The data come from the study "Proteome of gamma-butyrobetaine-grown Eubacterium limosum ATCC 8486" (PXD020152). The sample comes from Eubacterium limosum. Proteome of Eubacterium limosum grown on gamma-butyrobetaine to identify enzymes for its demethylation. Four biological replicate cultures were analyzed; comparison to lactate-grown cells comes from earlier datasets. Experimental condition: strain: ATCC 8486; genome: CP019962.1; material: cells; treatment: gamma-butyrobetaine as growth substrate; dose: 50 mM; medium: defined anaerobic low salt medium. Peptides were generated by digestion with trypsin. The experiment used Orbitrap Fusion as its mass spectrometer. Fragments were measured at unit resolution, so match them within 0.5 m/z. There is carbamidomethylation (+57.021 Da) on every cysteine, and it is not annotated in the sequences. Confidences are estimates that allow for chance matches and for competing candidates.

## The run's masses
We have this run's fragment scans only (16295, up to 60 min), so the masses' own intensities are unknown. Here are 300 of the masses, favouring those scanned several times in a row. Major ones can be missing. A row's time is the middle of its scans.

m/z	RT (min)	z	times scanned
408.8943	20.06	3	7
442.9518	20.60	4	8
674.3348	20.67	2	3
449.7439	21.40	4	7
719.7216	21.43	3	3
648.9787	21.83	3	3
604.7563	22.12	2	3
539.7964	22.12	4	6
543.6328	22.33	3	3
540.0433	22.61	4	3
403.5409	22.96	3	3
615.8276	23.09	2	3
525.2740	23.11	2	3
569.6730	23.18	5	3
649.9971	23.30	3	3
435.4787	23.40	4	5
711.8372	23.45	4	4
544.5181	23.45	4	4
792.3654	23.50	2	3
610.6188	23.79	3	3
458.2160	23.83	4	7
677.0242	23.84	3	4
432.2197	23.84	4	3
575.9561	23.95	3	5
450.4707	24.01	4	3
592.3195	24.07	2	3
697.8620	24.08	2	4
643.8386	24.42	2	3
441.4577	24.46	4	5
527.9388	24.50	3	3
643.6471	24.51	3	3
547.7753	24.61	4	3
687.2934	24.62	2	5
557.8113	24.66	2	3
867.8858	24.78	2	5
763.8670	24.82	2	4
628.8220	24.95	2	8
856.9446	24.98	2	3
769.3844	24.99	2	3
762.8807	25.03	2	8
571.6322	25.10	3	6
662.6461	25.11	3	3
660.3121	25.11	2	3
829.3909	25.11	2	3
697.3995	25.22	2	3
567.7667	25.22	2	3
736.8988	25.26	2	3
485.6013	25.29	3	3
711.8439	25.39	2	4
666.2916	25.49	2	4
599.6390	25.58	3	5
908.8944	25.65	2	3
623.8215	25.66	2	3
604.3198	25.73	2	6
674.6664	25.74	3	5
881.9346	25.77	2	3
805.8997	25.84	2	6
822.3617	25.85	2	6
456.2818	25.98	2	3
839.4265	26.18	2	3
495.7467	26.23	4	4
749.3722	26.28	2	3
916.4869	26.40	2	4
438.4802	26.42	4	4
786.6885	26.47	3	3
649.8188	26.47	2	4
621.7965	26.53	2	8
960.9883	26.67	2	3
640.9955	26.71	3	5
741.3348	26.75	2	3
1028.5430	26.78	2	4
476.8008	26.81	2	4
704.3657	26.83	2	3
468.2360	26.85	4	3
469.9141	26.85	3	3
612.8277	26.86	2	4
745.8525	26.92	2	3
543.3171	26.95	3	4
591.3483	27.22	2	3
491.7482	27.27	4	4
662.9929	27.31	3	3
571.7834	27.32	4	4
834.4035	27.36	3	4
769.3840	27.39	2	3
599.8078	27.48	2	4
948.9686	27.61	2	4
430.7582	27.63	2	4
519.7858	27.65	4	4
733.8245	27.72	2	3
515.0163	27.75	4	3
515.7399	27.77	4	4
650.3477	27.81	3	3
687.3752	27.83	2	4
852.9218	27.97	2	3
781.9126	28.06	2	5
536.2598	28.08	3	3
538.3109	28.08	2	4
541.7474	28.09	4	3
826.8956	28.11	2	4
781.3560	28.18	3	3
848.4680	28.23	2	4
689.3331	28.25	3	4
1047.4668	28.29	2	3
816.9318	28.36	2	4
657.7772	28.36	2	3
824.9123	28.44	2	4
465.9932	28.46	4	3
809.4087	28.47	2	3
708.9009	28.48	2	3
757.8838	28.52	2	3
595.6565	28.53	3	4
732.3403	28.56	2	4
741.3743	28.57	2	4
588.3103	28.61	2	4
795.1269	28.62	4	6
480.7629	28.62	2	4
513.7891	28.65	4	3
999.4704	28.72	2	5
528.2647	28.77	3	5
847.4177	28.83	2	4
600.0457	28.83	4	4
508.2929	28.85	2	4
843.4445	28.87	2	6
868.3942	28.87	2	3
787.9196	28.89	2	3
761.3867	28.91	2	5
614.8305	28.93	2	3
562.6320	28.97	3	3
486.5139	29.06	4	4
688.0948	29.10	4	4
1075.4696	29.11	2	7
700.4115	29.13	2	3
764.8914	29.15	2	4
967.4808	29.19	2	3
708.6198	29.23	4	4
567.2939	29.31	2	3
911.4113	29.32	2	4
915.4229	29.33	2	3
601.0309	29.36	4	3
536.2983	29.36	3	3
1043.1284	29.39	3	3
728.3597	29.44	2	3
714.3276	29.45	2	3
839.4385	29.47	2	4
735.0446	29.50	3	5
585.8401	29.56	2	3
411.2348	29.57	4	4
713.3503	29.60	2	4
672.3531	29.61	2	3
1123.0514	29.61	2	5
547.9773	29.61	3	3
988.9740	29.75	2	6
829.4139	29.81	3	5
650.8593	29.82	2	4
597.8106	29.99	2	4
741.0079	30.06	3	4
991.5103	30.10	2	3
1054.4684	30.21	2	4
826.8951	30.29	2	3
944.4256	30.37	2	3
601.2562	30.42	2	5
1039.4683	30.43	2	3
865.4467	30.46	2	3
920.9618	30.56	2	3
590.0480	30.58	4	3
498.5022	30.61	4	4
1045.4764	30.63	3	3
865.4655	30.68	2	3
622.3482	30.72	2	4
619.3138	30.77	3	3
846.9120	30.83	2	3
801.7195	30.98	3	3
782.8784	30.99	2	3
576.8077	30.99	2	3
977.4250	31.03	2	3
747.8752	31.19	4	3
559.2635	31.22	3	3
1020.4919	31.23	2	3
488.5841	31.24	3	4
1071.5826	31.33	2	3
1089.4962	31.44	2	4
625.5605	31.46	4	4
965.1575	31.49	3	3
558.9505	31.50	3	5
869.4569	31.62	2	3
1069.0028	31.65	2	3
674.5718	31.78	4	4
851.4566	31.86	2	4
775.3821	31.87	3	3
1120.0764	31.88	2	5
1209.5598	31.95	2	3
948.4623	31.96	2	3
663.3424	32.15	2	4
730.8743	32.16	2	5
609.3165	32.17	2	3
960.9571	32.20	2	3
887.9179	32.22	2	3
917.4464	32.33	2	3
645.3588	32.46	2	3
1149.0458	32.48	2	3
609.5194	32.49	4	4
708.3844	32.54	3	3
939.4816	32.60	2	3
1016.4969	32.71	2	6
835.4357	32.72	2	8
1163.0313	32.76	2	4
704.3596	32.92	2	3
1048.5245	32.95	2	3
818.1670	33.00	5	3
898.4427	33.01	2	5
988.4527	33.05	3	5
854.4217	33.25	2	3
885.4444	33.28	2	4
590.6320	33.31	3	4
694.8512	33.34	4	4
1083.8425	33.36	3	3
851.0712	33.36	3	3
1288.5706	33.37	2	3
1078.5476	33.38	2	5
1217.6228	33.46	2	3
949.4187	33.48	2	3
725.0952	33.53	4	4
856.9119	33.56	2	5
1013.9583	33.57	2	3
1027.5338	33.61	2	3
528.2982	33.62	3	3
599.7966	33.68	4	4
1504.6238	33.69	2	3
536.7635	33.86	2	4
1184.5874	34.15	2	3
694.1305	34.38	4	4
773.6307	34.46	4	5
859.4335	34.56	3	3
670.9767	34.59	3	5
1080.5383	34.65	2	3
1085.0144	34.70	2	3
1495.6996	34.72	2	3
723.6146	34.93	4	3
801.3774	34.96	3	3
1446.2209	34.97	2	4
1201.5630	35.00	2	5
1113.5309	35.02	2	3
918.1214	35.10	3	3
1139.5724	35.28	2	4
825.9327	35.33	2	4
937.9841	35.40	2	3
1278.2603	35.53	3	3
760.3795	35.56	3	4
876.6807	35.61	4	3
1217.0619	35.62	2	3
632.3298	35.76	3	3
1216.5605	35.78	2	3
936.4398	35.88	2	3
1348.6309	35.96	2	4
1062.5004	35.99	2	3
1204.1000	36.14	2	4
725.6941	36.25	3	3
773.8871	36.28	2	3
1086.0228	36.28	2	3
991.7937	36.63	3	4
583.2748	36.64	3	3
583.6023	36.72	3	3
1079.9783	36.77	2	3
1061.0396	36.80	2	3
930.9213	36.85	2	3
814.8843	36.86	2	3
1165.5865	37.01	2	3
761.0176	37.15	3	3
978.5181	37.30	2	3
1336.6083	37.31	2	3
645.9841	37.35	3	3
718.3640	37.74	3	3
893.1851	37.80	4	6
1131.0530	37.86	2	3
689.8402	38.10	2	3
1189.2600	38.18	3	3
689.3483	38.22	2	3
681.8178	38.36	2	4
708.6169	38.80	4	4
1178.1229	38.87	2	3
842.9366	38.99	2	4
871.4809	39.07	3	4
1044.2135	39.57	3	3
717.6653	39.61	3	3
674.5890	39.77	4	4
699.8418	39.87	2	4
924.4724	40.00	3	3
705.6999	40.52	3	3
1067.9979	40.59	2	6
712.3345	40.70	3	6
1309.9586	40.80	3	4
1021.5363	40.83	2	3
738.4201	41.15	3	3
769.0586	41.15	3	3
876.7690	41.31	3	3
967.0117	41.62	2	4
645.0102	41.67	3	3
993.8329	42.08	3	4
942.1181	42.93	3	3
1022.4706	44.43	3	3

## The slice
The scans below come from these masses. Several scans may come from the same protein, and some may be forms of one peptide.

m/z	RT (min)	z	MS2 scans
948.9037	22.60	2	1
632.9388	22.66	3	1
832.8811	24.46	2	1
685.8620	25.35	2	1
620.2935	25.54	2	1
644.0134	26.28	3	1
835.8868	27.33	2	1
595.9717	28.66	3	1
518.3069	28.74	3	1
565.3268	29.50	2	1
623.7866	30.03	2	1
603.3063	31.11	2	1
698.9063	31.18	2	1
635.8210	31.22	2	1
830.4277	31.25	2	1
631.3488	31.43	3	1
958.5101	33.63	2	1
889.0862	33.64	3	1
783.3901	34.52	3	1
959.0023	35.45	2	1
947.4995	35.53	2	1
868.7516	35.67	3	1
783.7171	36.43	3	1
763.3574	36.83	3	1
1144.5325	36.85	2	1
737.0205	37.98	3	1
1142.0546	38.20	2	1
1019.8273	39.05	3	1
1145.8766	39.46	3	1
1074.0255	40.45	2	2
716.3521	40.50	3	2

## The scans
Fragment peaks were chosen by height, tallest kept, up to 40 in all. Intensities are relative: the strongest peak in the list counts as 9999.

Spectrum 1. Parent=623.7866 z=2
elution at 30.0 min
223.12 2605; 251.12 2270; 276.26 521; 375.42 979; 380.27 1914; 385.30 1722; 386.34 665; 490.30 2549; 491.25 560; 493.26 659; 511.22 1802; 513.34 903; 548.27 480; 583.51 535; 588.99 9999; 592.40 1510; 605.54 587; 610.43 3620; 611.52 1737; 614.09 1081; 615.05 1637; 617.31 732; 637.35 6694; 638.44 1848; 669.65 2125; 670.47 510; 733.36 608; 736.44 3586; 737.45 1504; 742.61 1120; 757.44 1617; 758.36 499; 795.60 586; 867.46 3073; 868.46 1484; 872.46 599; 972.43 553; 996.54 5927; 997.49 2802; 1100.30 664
First choice: SYEMVFDVEK
Reliability: 0.99
Protein: ATP-binding protein (rsbT, A0A6N3F552)
Peak assignments: 276.26: y2; 375.42: y3; 490.30: y4; 637.35: y5; 736.44: y6; 867.46: y7; 996.54: y8; 251.12: b2; 380.27: b3; 511.22: b4; 610.43: b5; 757.44: b6; 872.46: b7; 493.26: b4-H2O; 592.40: b5-H2O; 223.12: a2; 615.05: parent-H2O^2; 491.25: y4 13C; 611.52: b5 13C; 638.44: y5 13C; 737.45: y6 13C; 758.36: b6 13C; 868.46: y7 13C; 997.49: y8 13C

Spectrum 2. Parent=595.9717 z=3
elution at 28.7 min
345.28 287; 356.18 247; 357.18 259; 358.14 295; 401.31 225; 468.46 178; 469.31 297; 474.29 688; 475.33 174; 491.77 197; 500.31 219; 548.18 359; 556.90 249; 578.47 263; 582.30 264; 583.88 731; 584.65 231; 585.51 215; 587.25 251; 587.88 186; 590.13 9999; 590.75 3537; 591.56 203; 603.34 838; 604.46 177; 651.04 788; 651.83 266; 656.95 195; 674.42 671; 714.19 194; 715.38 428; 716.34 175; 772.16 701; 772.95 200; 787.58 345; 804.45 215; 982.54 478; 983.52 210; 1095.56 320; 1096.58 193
First choice: QDLEIREDLAEEVAR
Reliability: 0.99
Protein: Phenylalanine--tRNA ligase beta subunit (pheT, A0AAC9W4F7)
Peak assignments: 345.28: y3; 474.29: y4; 603.34: y5; 674.42: y6; 787.58: y7; 651.04: y11^2; 715.38: y12^2; 772.16: y13^2; 357.18: b3; 500.31: b8^2; 556.90: b9^2; 469.31: b4-NH3; 582.30: b5-NH3; 1095.56: b9-NH3; 590.13: parent-H2O^3; 475.33: y4 13C; 604.46: y5 13C; 1096.58: b9-NH3 13C

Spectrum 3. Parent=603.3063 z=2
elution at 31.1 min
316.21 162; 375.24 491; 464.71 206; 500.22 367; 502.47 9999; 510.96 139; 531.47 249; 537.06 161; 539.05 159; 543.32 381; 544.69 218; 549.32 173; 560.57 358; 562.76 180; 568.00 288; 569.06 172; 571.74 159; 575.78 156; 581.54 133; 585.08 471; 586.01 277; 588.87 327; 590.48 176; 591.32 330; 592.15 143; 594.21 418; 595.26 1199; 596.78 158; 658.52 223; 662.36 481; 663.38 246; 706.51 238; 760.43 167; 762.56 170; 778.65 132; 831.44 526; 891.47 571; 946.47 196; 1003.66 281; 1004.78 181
First choice: SDPEAFIADIK
Reliability: 0.98
Protein: DNA topoisomerase 3 (topB, A0AAC9QVK9)
Peak assignments: 375.24: y3; 706.51: y6; 1003.66: y9; 502.47: y9^2; 500.22: b5; 831.44: b8; 946.47: b9; 595.26: parent-NH3^2; 1004.78: y9 13C

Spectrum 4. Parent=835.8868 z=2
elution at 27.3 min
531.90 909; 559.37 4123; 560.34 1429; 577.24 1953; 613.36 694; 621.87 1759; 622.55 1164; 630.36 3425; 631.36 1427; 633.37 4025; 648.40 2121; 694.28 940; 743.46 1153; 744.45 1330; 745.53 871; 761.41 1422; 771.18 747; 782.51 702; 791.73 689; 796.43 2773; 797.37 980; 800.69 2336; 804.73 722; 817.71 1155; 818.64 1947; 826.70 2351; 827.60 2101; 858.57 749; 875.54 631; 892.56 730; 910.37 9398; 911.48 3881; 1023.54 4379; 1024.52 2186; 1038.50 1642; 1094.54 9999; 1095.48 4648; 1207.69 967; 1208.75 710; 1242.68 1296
First choice: EGYNIAINYN[Deamidated]GNAEK
Reliability: 0.70
Could also be: EGYNIAINYNGN[Deamidated]AEK, 0.20
Protein: 3-oxoacyl-[acyl-carrier-protein] reductase (fabG, A0AAC9W4D5)
Peak assignments under the best match: 633.37: y6; 796.43: y7; 910.37: y8; 1023.54: y9; 1094.54: y10; 1207.69: y11; 577.24: b5; 648.40: b6; 761.41: b7; 875.54: b8; 1038.50: b9; 559.37: b5-H2O; 630.36: b6-H2O; 744.45: b7-NH3; 858.57: b8-NH3; 797.37: y7 13C; 911.48: y8 13C; 1024.52: y9 13C; 1095.48: y10 13C; 1208.75: y11 13C

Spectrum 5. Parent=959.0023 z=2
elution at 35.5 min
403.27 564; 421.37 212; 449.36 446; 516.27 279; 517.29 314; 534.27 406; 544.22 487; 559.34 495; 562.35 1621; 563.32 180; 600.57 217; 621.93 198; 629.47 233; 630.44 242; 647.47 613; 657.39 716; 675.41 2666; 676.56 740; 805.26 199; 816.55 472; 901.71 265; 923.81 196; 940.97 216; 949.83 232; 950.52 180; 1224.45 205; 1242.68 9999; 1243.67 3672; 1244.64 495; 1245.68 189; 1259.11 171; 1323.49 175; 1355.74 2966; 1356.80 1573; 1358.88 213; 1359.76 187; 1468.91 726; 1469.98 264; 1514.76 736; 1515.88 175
First choice: N[Deamidated]GIYILPENTELGVEVR
Reliability: 0.95
Protein: Phenylalanine--tRNA ligase beta subunit (pheT, A0AAC9W4F7)
Peak assignments: 403.27: y3; 559.34: y5; 1242.68: y11; 1355.74: y12; 1468.91: y13; 816.55: y14^2; 901.71: y16^2; 449.36: b4; 562.35: b5; 675.41: b6; 1245.68: b11; 1358.88: b12; 1514.76: b14; 544.22: b5-H2O; 657.39: b6-H2O; 421.37: a4; 534.27: a5; 647.47: a6; 563.32: b5 13C; 676.56: b6 13C; 1243.67: y11 13C; 1356.80: y12 13C; 1359.76: b12 13C; 1469.98: y13 13C; 1515.88: b14 13C

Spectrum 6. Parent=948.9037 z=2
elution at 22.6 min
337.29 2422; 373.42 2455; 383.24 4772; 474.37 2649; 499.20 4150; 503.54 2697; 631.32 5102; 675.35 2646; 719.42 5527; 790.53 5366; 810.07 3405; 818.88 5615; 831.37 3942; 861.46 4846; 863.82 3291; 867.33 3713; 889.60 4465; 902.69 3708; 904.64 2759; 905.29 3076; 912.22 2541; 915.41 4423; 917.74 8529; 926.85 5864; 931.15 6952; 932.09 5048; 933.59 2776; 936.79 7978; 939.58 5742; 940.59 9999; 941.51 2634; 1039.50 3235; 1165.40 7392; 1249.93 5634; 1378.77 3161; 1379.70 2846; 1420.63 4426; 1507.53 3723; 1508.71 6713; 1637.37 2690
First choice: AVMAEETSETEAEEKNE
Reliability: 0.99
Protein: histidine kinase (B2M23_00505, A0AAC9W1I8)
Peak assignments: 719.42: y6; 1165.40: y10; 863.82: y15^2; 373.42: b4; 631.32: b6; 1507.53: b14; 904.64: y16-H2O^2; 474.37: a5; 939.58: parent-H2O^2

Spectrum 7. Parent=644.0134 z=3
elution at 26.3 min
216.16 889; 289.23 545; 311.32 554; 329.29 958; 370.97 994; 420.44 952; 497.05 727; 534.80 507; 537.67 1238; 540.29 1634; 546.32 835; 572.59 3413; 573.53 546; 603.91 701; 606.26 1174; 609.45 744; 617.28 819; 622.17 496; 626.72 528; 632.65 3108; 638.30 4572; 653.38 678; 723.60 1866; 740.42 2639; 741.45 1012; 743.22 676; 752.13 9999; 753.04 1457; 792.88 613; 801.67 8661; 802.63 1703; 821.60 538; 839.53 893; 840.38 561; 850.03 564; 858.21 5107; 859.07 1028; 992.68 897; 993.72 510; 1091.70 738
First choice: NTLVGHQLEVVSLNHNR
Reliability: 0.99
Protein: Phenylalanine--tRNA ligase beta subunit (pheT, A0AAC9W4F7)
Peak assignments: 289.23: y2; 540.29: y4; 653.38: y5; 740.42: y6; 370.97: y6^2; 839.53: y7; 420.44: y7^2; 723.60: y12^2; 752.13: y13^2; 801.67: y14^2; 858.21: y15^2; 572.59: y15^3; 606.26: y16^3; 216.16: b2; 329.29: b3; 992.68: b9; 497.05: b9^2; 1091.70: b10; 546.32: b10^2; 311.32: b3-H2O; 537.67: b10-H2O^2 or b10-NH3^2; 638.30: parent-H2O^3; 741.45: y6 13C; 840.38: y7 13C; 993.72: b9 13C

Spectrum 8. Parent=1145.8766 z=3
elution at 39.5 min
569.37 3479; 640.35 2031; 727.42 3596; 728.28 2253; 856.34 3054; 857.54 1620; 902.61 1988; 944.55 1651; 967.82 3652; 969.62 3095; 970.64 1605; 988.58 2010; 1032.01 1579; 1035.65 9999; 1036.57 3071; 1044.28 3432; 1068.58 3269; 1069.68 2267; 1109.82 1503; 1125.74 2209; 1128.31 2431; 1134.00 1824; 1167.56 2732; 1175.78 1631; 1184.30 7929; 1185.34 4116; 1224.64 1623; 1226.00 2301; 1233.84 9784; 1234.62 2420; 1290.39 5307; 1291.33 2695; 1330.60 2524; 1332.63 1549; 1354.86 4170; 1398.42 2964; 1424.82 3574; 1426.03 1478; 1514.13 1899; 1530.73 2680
First choice: YPVAVAGIMGGANSEITENTEYVVLESACFDK picked at isotope +1
Reliability: 0.90
Protein: Phenylalanine--tRNA ligase beta subunit (pheT, A0AAC9W4F7)
Peak assignments: 569.37: y4; 640.35: y5; 727.42: y6; 856.34: y7; 969.62: y8; 1068.58: y9; 1167.56: y10; 1330.60: y11; 1332.63: y24^2; 1530.73: b16; 1184.30: b23^2; 1233.84: b24^2; 1290.39: b25^2; 1354.86: b26^2; 1398.42: b27^2; 1514.13: b29^2; 1044.28: b21-H2O^2; 1125.74: b22-H2O^2; 1224.64: b24-H2O^2; 1424.82: b28-H2O^2; 902.61: b9 or y15^2; 988.58: b20^2 or a11; 970.64: y8 13C; 1069.68: y9 13C

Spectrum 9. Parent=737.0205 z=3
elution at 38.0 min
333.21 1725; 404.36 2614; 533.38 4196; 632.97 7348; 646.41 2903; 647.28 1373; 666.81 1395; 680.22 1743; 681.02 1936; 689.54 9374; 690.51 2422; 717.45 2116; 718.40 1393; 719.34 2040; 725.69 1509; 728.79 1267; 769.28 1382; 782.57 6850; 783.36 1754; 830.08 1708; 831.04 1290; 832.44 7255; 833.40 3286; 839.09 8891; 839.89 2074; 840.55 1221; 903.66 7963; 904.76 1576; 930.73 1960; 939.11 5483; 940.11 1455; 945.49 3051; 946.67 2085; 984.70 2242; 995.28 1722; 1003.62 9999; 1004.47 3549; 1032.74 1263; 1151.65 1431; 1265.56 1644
First choice: HLFYNETMDLIDALEAEGK
Reliability: 0.99
Protein: Patatin family protein (B2M23_00615, A0AAC9QR41)
Peak assignments: 333.21: y3; 404.36: y4; 533.38: y5; 646.41: y6; 717.45: y7; 832.44: y8; 945.49: y9; 1151.65: b9; 632.97: b10^2; 689.54: b11^2; 782.57: b13^2; 839.09: b14^2; 903.66: b15^2; 939.11: b16^2; 1003.62: b17^2; 830.08: b14-H2O^2; 647.28: y6 13C; 833.40: y8 13C; 946.67: y9 13C

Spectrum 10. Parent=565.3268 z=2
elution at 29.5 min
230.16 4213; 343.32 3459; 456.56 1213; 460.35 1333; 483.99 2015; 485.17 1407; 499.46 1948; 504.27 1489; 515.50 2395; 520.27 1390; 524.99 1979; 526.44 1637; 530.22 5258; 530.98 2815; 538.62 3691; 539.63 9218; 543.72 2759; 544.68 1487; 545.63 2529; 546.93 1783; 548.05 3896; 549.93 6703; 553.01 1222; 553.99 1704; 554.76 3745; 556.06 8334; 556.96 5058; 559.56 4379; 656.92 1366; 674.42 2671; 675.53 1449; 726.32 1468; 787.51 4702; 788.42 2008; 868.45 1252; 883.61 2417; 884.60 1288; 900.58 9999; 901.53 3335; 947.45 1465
First choice: no peptide assigned

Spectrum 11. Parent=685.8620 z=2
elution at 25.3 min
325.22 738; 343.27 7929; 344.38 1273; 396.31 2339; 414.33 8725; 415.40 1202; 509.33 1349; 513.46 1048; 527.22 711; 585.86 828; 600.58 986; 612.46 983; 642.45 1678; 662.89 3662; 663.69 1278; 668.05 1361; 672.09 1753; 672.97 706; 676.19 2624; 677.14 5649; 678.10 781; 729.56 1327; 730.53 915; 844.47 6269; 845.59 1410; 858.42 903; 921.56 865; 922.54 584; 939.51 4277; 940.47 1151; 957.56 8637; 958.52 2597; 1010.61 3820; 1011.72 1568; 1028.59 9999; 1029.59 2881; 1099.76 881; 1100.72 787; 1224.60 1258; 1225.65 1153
First choice: EAAAALDESVAPVK
Reliability: 0.99
Protein: Phenylalanine--tRNA ligase beta subunit (pheT, A0AAC9W4F7)
Peak assignments: 414.33: y4; 513.46: y5; 600.58: y6; 729.56: y7; 844.47: y8; 957.56: y9; 1028.59: y10; 1099.76: y11; 585.86: y12^2; 527.22: b6; 642.45: b7; 858.42: b9; 1224.60: b13; 612.46: y13-H2O^2; 325.22: b4-H2O; 509.33: b6-H2O; 939.51: b10-H2O; 343.27: y3 or b4; 396.31: b5-H2O or y4-H2O; 1010.61: b11-H2O or y10-H2O; 677.14: parent-H2O^2; 415.40: y4 13C; 845.59: y8 13C; 940.47: b10-H2O 13C; 958.52: y9 13C; 1029.59: y10 13C; 1225.65: b13 13C

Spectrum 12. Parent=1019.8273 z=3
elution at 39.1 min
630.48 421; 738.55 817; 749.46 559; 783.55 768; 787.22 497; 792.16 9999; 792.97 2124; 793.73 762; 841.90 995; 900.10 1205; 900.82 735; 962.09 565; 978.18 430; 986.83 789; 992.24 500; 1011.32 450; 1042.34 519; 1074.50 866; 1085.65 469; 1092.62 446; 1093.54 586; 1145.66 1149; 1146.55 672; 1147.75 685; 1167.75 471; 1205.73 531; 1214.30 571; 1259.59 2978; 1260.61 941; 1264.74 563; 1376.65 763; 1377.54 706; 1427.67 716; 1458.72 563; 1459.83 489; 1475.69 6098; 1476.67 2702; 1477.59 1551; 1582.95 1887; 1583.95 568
First choice: INALNMDCSDELVPLINPLGEENSIMR
Reliability: 0.60
Could also be: other, 0.40
Protein: Phenylalanine--tRNA ligase beta subunit (pheT, A0AAC9W4F7), if the peptide is right
Peak assignments: 749.46: y6; 1145.66: y10; 1259.59: y11; 630.48: y11^2; 1582.95: y14; 792.16: y14^2; 841.90: y15^2; 1376.65: b12; 1475.69: b13; 738.55: b13^2; 900.10: b16^2; 1458.72: b13-NH3; 1146.55: y10 13C; 1260.61: y11 13C; 1377.54: b12 13C; 1459.83: b13-NH3 13C; 1476.67: b13 13C; 1583.95: y14 13C

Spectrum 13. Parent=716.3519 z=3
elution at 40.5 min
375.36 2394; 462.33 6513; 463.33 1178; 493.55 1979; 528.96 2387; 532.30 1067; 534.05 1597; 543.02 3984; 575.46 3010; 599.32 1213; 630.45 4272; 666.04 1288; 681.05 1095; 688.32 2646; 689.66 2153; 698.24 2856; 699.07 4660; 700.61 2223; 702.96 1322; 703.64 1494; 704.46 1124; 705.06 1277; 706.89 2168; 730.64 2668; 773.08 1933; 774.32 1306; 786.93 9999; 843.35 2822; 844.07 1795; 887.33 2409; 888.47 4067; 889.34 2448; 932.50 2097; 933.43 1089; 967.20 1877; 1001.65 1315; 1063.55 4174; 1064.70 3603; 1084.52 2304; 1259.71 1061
First choice: TLTDDDINPVMDEILSDLK
Reliability: 0.99
Protein: Phenylalanine--tRNA ligase beta subunit (pheT, A0AAC9W4F7)
Peak assignments: 375.36: y3; 462.33: y4; 575.46: y5; 688.32: y6; 932.50: y8; 1063.55: y9; 532.30: y9^2; 1259.71: y11; 630.45: y11^2; 967.20: y17^2; 888.47: b8; 493.55: b9^2; 1084.52: b10; 543.02: b10^2; 666.04: b12^2; 730.64: b13^2; 786.93: b14^2; 843.35: b15^2; 887.33: b16^2; 599.32: b11-H2O^2; 463.33: y4 13C; 889.34: b8 13C; 933.43: y8 13C

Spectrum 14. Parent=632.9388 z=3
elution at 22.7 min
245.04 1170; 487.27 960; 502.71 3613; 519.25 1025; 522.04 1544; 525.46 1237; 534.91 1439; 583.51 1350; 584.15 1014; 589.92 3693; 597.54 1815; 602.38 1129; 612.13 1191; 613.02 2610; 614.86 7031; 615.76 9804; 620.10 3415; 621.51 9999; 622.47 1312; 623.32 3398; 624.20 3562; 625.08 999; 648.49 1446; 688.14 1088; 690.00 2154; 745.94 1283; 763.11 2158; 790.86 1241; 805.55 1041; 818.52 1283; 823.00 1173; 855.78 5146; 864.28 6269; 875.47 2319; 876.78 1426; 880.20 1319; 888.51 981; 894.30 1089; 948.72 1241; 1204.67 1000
First choice: AVMAEETSETEAEEKNE
Reliability: 0.99
Protein: histidine kinase (B2M23_00505, A0AAC9W1I8)
Peak assignments: 519.25: y4; 648.49: y5; 583.51: y10^2; 763.11: y13^2; 864.28: y15^2; 502.71: b5; 948.72: b9; 525.46: b10^2; 589.92: b11^2; 818.52: b15^2; 875.47: b16^2

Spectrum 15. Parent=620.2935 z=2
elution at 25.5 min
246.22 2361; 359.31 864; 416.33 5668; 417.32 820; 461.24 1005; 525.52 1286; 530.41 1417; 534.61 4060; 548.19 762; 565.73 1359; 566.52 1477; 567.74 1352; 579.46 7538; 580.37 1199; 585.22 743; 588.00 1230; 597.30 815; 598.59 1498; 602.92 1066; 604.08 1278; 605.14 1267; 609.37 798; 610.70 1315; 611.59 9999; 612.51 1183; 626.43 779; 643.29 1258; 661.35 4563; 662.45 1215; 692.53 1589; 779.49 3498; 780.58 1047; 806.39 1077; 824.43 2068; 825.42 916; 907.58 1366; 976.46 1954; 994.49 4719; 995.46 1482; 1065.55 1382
First choice: GDCQSIYGIAR
Reliability: 0.99
Protein: Phenylalanine--tRNA ligase beta subunit (pheT, A0AAC9W4F7)
Peak assignments: 246.22: y2; 359.31: y3; 416.33: y4; 579.46: y5; 692.53: y6; 779.49: y7; 907.58: y8; 534.61: y9^2; 461.24: b4; 548.19: b5; 661.35: b6; 824.43: b7; 994.49: b9; 1065.55: b10; 525.52: y9-H2O^2; 643.29: b6-H2O; 806.39: b7-H2O; 976.46: b9-H2O; 611.59: parent-H2O^2; 417.32: y4 13C; 580.37: y5 13C; 662.45: b6 13C; 780.58: y7 13C; 825.42: b7 13C; 995.46: b9 13C

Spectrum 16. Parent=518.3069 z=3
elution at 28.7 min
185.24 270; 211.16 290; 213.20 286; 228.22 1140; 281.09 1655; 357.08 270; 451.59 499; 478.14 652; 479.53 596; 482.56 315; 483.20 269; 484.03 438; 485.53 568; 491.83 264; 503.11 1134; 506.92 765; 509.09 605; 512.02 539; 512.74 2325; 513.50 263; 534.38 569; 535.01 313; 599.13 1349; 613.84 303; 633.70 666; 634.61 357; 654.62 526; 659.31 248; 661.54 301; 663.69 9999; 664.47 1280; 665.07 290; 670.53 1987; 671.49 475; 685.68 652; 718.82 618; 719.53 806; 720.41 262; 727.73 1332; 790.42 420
First choice: VQEEILSQIPLKR
Reliability: 0.99
Protein: 3-oxoacyl-[acyl-carrier-protein] reductase (fabG, A0AAC9W4D5)
Peak assignments: 534.38: y9^2; 663.69: y11^2; 727.73: y12^2; 228.22: b2; 357.08: b3; 211.16: b2-NH3; 599.13: y10^2 or b5

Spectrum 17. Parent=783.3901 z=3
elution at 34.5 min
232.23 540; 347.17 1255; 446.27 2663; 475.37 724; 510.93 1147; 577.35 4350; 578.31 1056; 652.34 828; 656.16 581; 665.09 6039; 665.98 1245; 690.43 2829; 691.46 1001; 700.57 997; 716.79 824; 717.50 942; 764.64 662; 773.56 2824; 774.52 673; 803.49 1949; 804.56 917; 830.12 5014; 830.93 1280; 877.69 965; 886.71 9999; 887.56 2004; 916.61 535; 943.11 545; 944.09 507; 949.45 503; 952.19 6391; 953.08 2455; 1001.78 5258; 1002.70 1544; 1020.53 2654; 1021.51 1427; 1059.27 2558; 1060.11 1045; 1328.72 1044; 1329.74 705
First choice: NHVLSPDGEAPGEEIILMVDGR
Reliability: 0.99
Protein: MoaD family protein (B2M23_16030, A0AAC9W448)
Peak assignments: 232.23: y2; 347.17: y3; 446.27: y4; 577.35: y5; 690.43: y6; 803.49: y7; 916.61: y8; 1328.72: y12; 665.09: y12^2; 700.57: y13^2; 949.45: b9; 475.37: b9^2; 1020.53: b10; 510.93: b10^2; 652.34: b13^2; 716.79: b14^2; 773.56: b15^2; 830.12: b16^2; 886.71: b17^2; 952.19: b18^2; 1001.78: b19^2; 1059.27: b20^2; 877.69: b17-H2O^2; 578.31: y5 13C; 691.46: y6 13C; 804.56: y7 13C; 1021.51: b10 13C; 1329.74: y12 13C

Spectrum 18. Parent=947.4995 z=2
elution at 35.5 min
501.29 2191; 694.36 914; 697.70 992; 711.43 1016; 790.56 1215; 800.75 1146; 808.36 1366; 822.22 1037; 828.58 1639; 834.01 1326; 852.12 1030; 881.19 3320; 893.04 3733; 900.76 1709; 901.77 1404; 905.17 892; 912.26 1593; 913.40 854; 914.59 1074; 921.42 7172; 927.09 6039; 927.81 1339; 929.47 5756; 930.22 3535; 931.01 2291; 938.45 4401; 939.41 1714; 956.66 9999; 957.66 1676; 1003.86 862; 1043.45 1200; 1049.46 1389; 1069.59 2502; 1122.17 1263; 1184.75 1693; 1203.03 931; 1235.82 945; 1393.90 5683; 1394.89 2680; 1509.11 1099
First choice: NISADPLNIPAEELLER
Reliability: 0.99
Protein: histidine kinase (B2M23_00505, A0AAC9W1I8)
Peak assignments: 956.66: y8; 1069.59: y9; 1393.90: y12; 697.70: y12^2; 790.56: y14^2; 834.01: y15^2; 501.29: b5; 711.43: b7; 1235.82: b12; 694.36: b7-NH3; 808.36: b8-NH3; 957.66: y8 13C; 1394.89: y12 13C

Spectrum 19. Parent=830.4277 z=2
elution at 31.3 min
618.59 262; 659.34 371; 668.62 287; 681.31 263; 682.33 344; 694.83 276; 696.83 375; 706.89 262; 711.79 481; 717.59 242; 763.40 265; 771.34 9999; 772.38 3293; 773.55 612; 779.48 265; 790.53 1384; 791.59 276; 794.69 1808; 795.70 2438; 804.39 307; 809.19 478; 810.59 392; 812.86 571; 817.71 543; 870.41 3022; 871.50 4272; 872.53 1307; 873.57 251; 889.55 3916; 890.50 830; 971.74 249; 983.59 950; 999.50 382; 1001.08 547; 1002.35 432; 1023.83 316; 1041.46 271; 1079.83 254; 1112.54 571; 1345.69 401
First choice: ATVYLELVPDDEPAK
Reliability: 0.99
Protein: histidine kinase (B2M23_00505, A0AAC9W1I8)
Peak assignments: 771.34: y7; 870.41: y8; 983.59: y9; 1112.54: y10; 794.69: y14^2; 790.53: b7; 889.55: b8; 1345.69: b12; 659.34: b6-H2O; 871.50: b8-H2O; 772.38: y7 13C; 791.59: b7 13C; 872.53: b8-H2O 13C; 890.50: b8 13C

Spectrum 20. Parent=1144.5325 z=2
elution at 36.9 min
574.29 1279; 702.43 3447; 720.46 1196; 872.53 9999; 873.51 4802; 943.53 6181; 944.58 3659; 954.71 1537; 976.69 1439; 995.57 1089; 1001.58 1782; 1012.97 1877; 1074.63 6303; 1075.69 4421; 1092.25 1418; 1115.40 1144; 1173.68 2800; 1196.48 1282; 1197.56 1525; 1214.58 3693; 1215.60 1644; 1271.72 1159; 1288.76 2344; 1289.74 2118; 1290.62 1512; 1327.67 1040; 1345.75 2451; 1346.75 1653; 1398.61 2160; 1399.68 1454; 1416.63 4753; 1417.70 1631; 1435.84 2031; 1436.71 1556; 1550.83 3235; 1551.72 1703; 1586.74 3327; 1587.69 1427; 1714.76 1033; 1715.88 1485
First choice: TYACELDFDVMAGLQQDAIK
Reliability: 0.99
Protein: Phenylalanine--tRNA ligase beta subunit (pheT, A0AAC9W4F7)
Peak assignments: 574.29: y5; 702.43: y6; 872.53: y8; 943.53: y9; 1074.63: y10; 1173.68: y11; 1288.76: y12; 1435.84: y13; 1550.83: y14; 1115.40: b9; 1214.58: b10; 1345.75: b11; 1416.63: b12; 1586.74: b14; 1714.76: b15; 1271.72: y12-NH3; 720.46: b6-H2O; 1196.48: b10-H2O; 1327.67: b11-H2O; 1398.61: b12-H2O; 873.51: y8 13C; 944.58: y9 13C; 1075.69: y10 13C; 1215.60: b10 13C; 1289.74: y12 13C; 1346.75: b11 13C; 1399.68: b12-H2O 13C; 1417.70: b12 13C; 1436.71: y13 13C; 1551.72: y14 13C; 1587.69: b14 13C

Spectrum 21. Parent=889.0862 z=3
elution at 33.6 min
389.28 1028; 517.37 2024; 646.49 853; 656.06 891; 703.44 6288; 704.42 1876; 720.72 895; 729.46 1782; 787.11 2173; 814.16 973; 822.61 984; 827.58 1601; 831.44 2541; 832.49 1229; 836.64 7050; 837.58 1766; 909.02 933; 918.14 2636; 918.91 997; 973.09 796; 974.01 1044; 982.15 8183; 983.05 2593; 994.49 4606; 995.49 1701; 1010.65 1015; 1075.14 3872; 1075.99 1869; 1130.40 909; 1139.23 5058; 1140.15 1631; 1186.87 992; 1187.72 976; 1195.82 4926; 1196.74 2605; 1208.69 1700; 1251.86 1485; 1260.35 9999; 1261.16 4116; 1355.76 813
First choice: AHDTGIMENVELFDVYQGEQIEK
Reliability: 0.99
Protein: Phenylalanine--tRNA ligase beta subunit (pheT, A0AAC9W4F7)
Peak assignments: 389.28: y3; 517.37: y4; 646.49: y5; 703.44: y6; 831.44: y7; 994.49: y8; 1208.69: y10; 1355.76: y11; 656.06: b12^2; 729.46: b13^2; 787.11: b14^2; 836.64: b15^2; 918.14: b16^2; 982.15: b17^2; 1010.65: b18^2; 1075.14: b19^2; 1139.23: b20^2; 1195.82: b21^2; 1260.35: b22^2; 827.58: b15-H2O^2; 909.02: b16-H2O^2; 973.09: b17-H2O^2; 704.42: y6 13C; 832.49: y7 13C; 995.49: y8 13C

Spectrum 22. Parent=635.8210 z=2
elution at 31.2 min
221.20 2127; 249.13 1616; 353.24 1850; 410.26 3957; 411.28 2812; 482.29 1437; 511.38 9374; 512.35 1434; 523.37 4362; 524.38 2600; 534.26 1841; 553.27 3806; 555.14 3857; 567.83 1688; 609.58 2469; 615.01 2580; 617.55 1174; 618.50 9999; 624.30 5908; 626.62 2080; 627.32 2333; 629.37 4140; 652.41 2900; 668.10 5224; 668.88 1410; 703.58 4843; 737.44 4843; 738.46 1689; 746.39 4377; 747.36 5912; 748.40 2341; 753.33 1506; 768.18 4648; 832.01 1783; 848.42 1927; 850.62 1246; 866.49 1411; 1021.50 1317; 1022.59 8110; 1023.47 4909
First choice: TFGDILTMSGTK
Reliability: 0.99
Protein: Phenylalanine--tRNA ligase beta subunit (pheT, A0AAC9W4F7)
Peak assignments: 523.37: y5; 624.30: y6; 737.44: y7; 850.62: y8; 1022.59: y10; 249.13: b2; 534.26: b5; 629.37: b6-H2O; 221.20: a2; 738.46: y7 13C

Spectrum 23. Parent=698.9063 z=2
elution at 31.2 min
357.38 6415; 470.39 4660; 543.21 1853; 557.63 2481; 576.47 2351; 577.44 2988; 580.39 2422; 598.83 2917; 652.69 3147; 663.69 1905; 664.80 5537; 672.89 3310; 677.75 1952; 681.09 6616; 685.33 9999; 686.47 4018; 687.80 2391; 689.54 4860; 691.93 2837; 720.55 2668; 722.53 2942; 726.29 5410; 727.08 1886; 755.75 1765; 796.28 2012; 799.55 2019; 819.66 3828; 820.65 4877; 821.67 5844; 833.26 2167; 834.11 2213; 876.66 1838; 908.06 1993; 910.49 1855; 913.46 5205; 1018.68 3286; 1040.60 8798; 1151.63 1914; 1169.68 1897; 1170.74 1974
First choice: VQEEILSQIPLK
Reliability: 0.99
Protein: 3-oxoacyl-[acyl-carrier-protein] reductase (fabG, A0AAC9W4D5)
Peak assignments: 357.38: y3; 470.39: y4; 685.33: y6; 1169.68: y10; 799.55: b7; 580.39: y5-H2O; 1151.63: y10-H2O; 910.49: b8-NH3; 1040.60: y9 or b9; 689.54: parent-H2O^2; 686.47: y6 13C

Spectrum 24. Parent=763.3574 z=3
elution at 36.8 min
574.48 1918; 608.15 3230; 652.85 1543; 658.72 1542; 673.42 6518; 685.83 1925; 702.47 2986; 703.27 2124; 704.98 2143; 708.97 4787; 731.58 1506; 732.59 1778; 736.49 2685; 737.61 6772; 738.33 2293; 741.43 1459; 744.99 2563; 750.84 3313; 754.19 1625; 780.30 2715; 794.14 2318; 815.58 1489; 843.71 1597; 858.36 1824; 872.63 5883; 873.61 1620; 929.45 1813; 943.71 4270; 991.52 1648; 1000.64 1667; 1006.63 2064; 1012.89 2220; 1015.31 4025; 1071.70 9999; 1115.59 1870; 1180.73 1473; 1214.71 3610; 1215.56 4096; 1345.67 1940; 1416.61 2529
Same neutral mass as scan 20, at another charge and at about the same time. Recurring here: that scan's b9, b10, b11, b12, y5, y6, y8 and y9.
First choice: TYACELDFDVMAGLQQDAIK
Reliability: 0.99
Protein: Phenylalanine--tRNA ligase beta subunit (pheT, A0AAC9W4F7)
Peak assignments: 574.48: y5; 702.47: y6; 815.58: y7; 872.63: y8; 943.71: y9; 1012.89: y18^2; 738.33: b6; 1000.64: b8; 1115.59: b9; 1214.71: b10; 608.15: b10^2; 1345.67: b11; 673.42: b11^2; 1416.61: b12; 708.97: b12^2; 737.61: b13^2; 794.14: b14^2; 858.36: b15^2; 1015.31: b18^2; 1071.70: b19^2; 873.61: y8 13C

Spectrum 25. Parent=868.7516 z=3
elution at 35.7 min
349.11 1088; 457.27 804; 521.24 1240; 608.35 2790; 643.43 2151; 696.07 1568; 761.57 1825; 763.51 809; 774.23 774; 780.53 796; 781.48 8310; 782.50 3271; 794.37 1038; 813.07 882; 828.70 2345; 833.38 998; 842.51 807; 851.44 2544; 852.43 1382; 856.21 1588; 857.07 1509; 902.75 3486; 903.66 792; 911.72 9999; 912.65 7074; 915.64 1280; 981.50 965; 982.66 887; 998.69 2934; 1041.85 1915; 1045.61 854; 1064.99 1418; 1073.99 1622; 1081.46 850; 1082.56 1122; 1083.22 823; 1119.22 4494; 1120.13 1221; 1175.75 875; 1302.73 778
First choice: LEDVGPGIPNVDLAMTEGWSTASDK picked at isotope +2
Reliability: 0.80
Could also be: LEDVGPGIPN[Deamidated]VDLAMTEGWSTASDK picked at isotope +1, 0.05
Protein: ATP-binding protein (rsbT, A0A6N3F552)
Peak assignments under the best match: 349.11: y3; 521.24: y5; 608.35: y6; 794.37: y7; 851.44: y8; 1081.46: y10; 911.72: y17^2; 1073.99: y21^2; 457.27: b4; 781.48: b8; 696.07: b14^2; 761.57: b15^2; 1041.85: b20^2; 833.38: y8-H2O; 763.51: b8-H2O; 1302.73: b13-NH3; 1083.22: b21-H2O^2; 1064.99: y21-NH3^2 or y21-H2O^2; 782.50: b8 13C; 852.43: y8 13C

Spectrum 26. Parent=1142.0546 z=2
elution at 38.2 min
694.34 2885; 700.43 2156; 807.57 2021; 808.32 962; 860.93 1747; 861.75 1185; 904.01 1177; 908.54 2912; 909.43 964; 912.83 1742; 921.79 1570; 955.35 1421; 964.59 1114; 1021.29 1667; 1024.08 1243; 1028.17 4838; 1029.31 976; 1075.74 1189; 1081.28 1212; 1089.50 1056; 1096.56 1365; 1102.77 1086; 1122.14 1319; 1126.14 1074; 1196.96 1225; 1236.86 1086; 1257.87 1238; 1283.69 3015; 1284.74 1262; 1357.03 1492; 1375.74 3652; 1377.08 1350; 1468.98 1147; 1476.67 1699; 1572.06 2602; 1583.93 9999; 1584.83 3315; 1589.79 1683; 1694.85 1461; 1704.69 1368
First choice: DLTELQN[Deamidated]GQFDLTIDGDLFK
Reliability: 0.95
Protein: histidine kinase (B2M23_00505, A0AAC9W1I8)
Peak assignments: 694.34: y6; 807.57: y7; 908.54: y8; 1283.69: y11; 1583.93: y14; 1028.17: y18^2; 700.43: b6; 1375.74: b12; 1476.67: b13; 1589.79: b14; 1704.69: b15; 1694.85: y15-NH3; 904.01: y16-H2O^2; 1075.74: y19-H2O^2; 909.43: y8 13C; 1284.74: y11 13C; 1584.83: y14 13C

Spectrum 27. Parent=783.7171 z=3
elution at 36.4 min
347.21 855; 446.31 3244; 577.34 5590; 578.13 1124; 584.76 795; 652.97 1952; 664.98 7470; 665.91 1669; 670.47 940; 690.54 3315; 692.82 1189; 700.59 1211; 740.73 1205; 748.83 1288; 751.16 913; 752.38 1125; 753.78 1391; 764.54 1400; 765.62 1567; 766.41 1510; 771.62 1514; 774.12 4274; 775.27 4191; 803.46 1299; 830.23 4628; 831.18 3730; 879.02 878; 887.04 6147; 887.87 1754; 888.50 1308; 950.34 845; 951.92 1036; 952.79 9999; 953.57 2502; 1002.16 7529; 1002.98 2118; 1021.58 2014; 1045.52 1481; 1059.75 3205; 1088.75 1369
Relative to scan 17, this peptide measures about 0.98 Da heavier. Recurring here: that scan's b19^2, b20^2, y3, y4, y5, y6, y12^2 and y13^2.
First choice: N[Deamidated]HVLSPDGEAPGEEIILMVDGR
Reliability: 0.80
Could also be: other, 0.20
Protein: MoaD family protein (B2M23_16030, A0AAC9W448), if the peptide is right
Peak assignments: 347.21: y3; 446.31: y4; 577.34: y5; 690.54: y6; 1045.52: y9; 664.98: y12^2; 700.59: y13^2; 764.54: b7; 950.34: b9; 1021.58: b10; 652.97: b13^2; 774.12: b15^2; 830.23: b16^2; 887.04: b17^2; 952.79: b18^2; 1002.16: b19^2; 1059.75: b20^2; 803.46: y7 or b8-H2O

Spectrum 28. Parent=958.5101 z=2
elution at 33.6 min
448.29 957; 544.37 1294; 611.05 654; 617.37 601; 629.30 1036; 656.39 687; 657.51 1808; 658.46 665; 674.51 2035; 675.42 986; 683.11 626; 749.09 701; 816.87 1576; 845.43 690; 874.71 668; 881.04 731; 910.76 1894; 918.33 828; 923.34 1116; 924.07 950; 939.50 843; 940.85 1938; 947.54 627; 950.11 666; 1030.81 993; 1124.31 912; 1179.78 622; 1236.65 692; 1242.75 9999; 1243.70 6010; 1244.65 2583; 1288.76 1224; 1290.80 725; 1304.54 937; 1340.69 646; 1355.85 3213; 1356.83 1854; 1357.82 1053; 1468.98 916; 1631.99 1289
Relative to scan 5, this peptide measures about 0.98 Da lighter. Shared peaks include scan 5's y11, y12, y13 and y14^2.
First choice: NGIYILPENTELGVEVR
Reliability: 0.90
Protein: Phenylalanine--tRNA ligase beta subunit (pheT, A0AAC9W4F7)
Peak assignments: 1242.75: y11; 1355.85: y12; 1468.98: y13; 1631.99: y14; 816.87: y14^2; 448.29: b4; 674.51: b6; 1357.82: b12; 544.37: b5-NH3; 656.39: b6-H2O; 657.51: b6-NH3; 1340.69: b12-NH3; 658.46: b6-NH3 13C; 675.42: b6 13C; 1243.70: y11 13C; 1356.83: y12 13C

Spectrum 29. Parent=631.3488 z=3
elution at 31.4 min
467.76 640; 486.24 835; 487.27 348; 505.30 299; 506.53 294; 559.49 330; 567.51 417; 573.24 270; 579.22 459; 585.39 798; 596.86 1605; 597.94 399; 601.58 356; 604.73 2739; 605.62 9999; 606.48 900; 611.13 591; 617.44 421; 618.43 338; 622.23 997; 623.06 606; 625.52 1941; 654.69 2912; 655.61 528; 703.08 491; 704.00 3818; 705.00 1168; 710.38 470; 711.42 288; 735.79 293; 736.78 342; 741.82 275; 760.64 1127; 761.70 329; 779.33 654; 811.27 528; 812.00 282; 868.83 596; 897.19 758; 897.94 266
First choice: VGDTLVGQIGEIHPMVVK
Reliability: 0.99
Protein: Phenylalanine--tRNA ligase beta subunit (pheT, A0AAC9W4F7)
Peak assignments: 573.24: y5; 710.38: y6; 505.30: y9^2; 654.69: y12^2; 704.00: y13^2; 760.64: y14^2; 486.24: b5; 585.39: b6; 625.52: parent-H2O^3; 487.27: b5 13C

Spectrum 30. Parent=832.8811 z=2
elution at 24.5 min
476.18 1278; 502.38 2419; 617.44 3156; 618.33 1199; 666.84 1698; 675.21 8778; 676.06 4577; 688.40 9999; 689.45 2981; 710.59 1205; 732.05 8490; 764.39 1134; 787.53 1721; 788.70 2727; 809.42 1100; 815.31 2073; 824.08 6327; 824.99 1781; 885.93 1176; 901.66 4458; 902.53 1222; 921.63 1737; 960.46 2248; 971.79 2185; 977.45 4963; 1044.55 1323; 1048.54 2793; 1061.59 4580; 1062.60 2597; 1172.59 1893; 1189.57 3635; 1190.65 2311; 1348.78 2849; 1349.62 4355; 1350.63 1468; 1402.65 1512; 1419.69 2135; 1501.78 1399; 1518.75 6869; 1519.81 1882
First choice: AMICQCNVADNAAVK
Reliability: 0.99
Protein: 3-oxoacyl-[acyl-carrier-protein] reductase (fabG, A0AAC9W4D5)
Peak assignments: 502.38: y5; 617.44: y6; 688.40: y7; 787.53: y8; 901.66: y9; 1061.59: y10; 1189.57: y11; 1349.62: y12; 675.21: y12^2; 732.05: y13^2; 476.18: b4; 764.39: b6; 977.45: b8; 1048.54: b9; 1348.78: b12; 1419.69: b13; 1518.75: b14; 1044.55: y10-NH3; 1172.59: y11-NH3; 960.46: b8-NH3; 1402.65: b13-NH3; 1501.78: b14-NH3; 824.08: parent-H2O^2; 618.33: y6 13C; 689.45: y7 13C; 902.53: y9 13C; 1062.60: y10 13C; 1190.65: y11 13C; 1350.63: y12 13C; 1519.81: b14 13C

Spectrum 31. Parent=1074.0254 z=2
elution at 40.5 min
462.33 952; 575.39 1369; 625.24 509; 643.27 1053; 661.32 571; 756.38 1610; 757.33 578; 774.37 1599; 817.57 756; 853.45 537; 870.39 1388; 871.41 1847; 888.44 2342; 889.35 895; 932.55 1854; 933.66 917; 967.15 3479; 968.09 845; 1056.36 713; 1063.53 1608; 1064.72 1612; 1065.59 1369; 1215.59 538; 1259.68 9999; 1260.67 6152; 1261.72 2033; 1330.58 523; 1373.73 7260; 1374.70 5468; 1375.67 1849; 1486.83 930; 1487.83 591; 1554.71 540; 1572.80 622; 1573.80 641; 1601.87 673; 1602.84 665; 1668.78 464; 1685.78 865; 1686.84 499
Same neutral mass as scan 13, at another charge and at about the same time. The peaks in common include that scan's b8, y4, y5, y8, y9, y11 and y17^2.
First choice: TLTDDDINPVMDEILSDLK
Reliability: 0.99
Protein: Phenylalanine--tRNA ligase beta subunit (pheT, A0AAC9W4F7)
Peak assignments: 462.33: y4; 575.39: y5; 817.57: y7; 932.55: y8; 1063.53: y9; 1259.68: y11; 1373.73: y12; 1486.83: y13; 1601.87: y14; 967.15: y17^2; 661.32: b6; 774.37: b7; 888.44: b8; 1215.59: b11; 1330.58: b12; 1572.80: b14; 1685.78: b15; 643.27: b6-H2O; 756.38: b7-H2O; 870.39: b8-H2O; 871.41: b8-NH3; 1554.71: b14-H2O; 1668.78: b15-NH3; 889.35: b8 13C; 933.66: y8 13C; 1260.67: y11 13C; 1374.70: y12 13C; 1487.83: y13 13C; 1573.80: b14 13C; 1602.84: y14 13C; 1686.84: b15 13C

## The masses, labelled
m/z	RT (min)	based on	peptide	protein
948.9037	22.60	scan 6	AVMAEETSETEAEEKNE	histidine kinase (A0AAC9W1I8)
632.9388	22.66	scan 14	AVMAEETSETEAEEKNE	histidine kinase (A0AAC9W1I8)
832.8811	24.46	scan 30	AMICQCNVADNAAVK	fabG
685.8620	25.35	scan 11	EAAAALDESVAPVK	pheT
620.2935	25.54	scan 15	GDCQSIYGIAR	pheT
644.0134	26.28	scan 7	NTLVGHQLEVVSLNHNR	pheT
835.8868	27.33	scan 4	EGYNIAINYN[Deamidated]GNAEK (site uncertain)	fabG
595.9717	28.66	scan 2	QDLEIREDLAEEVAR	pheT
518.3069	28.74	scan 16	VQEEILSQIPLKR	fabG
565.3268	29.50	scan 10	unknown	-
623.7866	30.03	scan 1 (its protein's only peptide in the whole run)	SYEMVFDVEK	rsbT (rests on one peptide)
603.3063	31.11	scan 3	SDPEAFIADIK	topB
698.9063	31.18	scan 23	VQEEILSQIPLK	fabG
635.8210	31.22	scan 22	TFGDILTMSGTK	pheT
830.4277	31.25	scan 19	ATVYLELVPDDEPAK	histidine kinase (A0AAC9W1I8)
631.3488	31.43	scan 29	VGDTLVGQIGEIHPMVVK	pheT
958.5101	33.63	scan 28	NGIYILPENTELGVEVR	pheT
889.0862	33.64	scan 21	AHDTGIMENVELFDVYQGEQIEK	pheT
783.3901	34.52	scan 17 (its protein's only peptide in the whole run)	NHVLSPDGEAPGEEIILMVDGR	MoaD family protein (A0AAC9W448) (rests on one peptide)
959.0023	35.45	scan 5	N[Deamidated]GIYILPENTELGVEVR	pheT
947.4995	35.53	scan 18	NISADPLNIPAEELLER	histidine kinase (A0AAC9W1I8)
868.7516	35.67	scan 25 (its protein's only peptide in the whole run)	LEDVGPGIPNVDLAMTEGWSTASDK picked at isotope +2 (uncertain)	rsbT (rests on one peptide)
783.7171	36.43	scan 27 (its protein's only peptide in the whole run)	N[Deamidated]HVLSPDGEAPGEEIILMVDGR (uncertain)	MoaD family protein (A0AAC9W448), if the peptide is right (rests on one peptide)
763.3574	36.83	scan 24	TYACELDFDVMAGLQQDAIK	pheT
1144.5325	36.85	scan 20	TYACELDFDVMAGLQQDAIK	pheT
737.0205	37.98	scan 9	HLFYNETMDLIDALEAEGK	Patatin family protein (A0AAC9QR41)
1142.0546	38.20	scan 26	DLTELQN[Deamidated]GQFDLTIDGDLFK	histidine kinase (A0AAC9W1I8)
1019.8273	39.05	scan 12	INALNMDCSDELVPLINPLGEENSIMR (uncertain)	pheT, if the peptide is right
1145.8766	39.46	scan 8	YPVAVAGIMGGANSEITENTEYVVLESACFDK picked at isotope +1	pheT
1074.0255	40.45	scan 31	TLTDDDINPVMDEILSDLK	pheT
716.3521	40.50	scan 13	TLTDDDINPVMDEILSDLK	pheT

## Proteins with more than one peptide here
- Scans 1 and 25: 2 peptides of ATP-binding protein (rsbT, A0A6N3F552). These scans cover residues 2-11 and 74-98 of its 138 residues.
- Scans 2, 5, 7, 8, 11, 13, 15, 20, 21, 22, 24, 28, 29 and 31: 11 peptides of Phenylalanine--tRNA ligase beta subunit (pheT, A0AAC9W4F7). These scans cover residues 20-31, 138-154, 173-197, 317-348, 461-475, 556-572, 651-668, 676-695, 728-750 and 767-785 of its 794 residues. Scan 12 may belong here too.
- Scans 4, 16, 23 and 30: 4 peptides of 3-oxoacyl-[acyl-carrier-protein] reductase (fabG, A0AAC9W4D5). These scans cover residues 28-42, 57-71 and 200-212 of its 247 residues.
- Scans 6, 14, 18, 19 and 26: 4 peptides of histidine kinase (B2M23_00505, A0AAC9W1I8). These scans cover residues 678-694 and 716-767 of its 767 residues.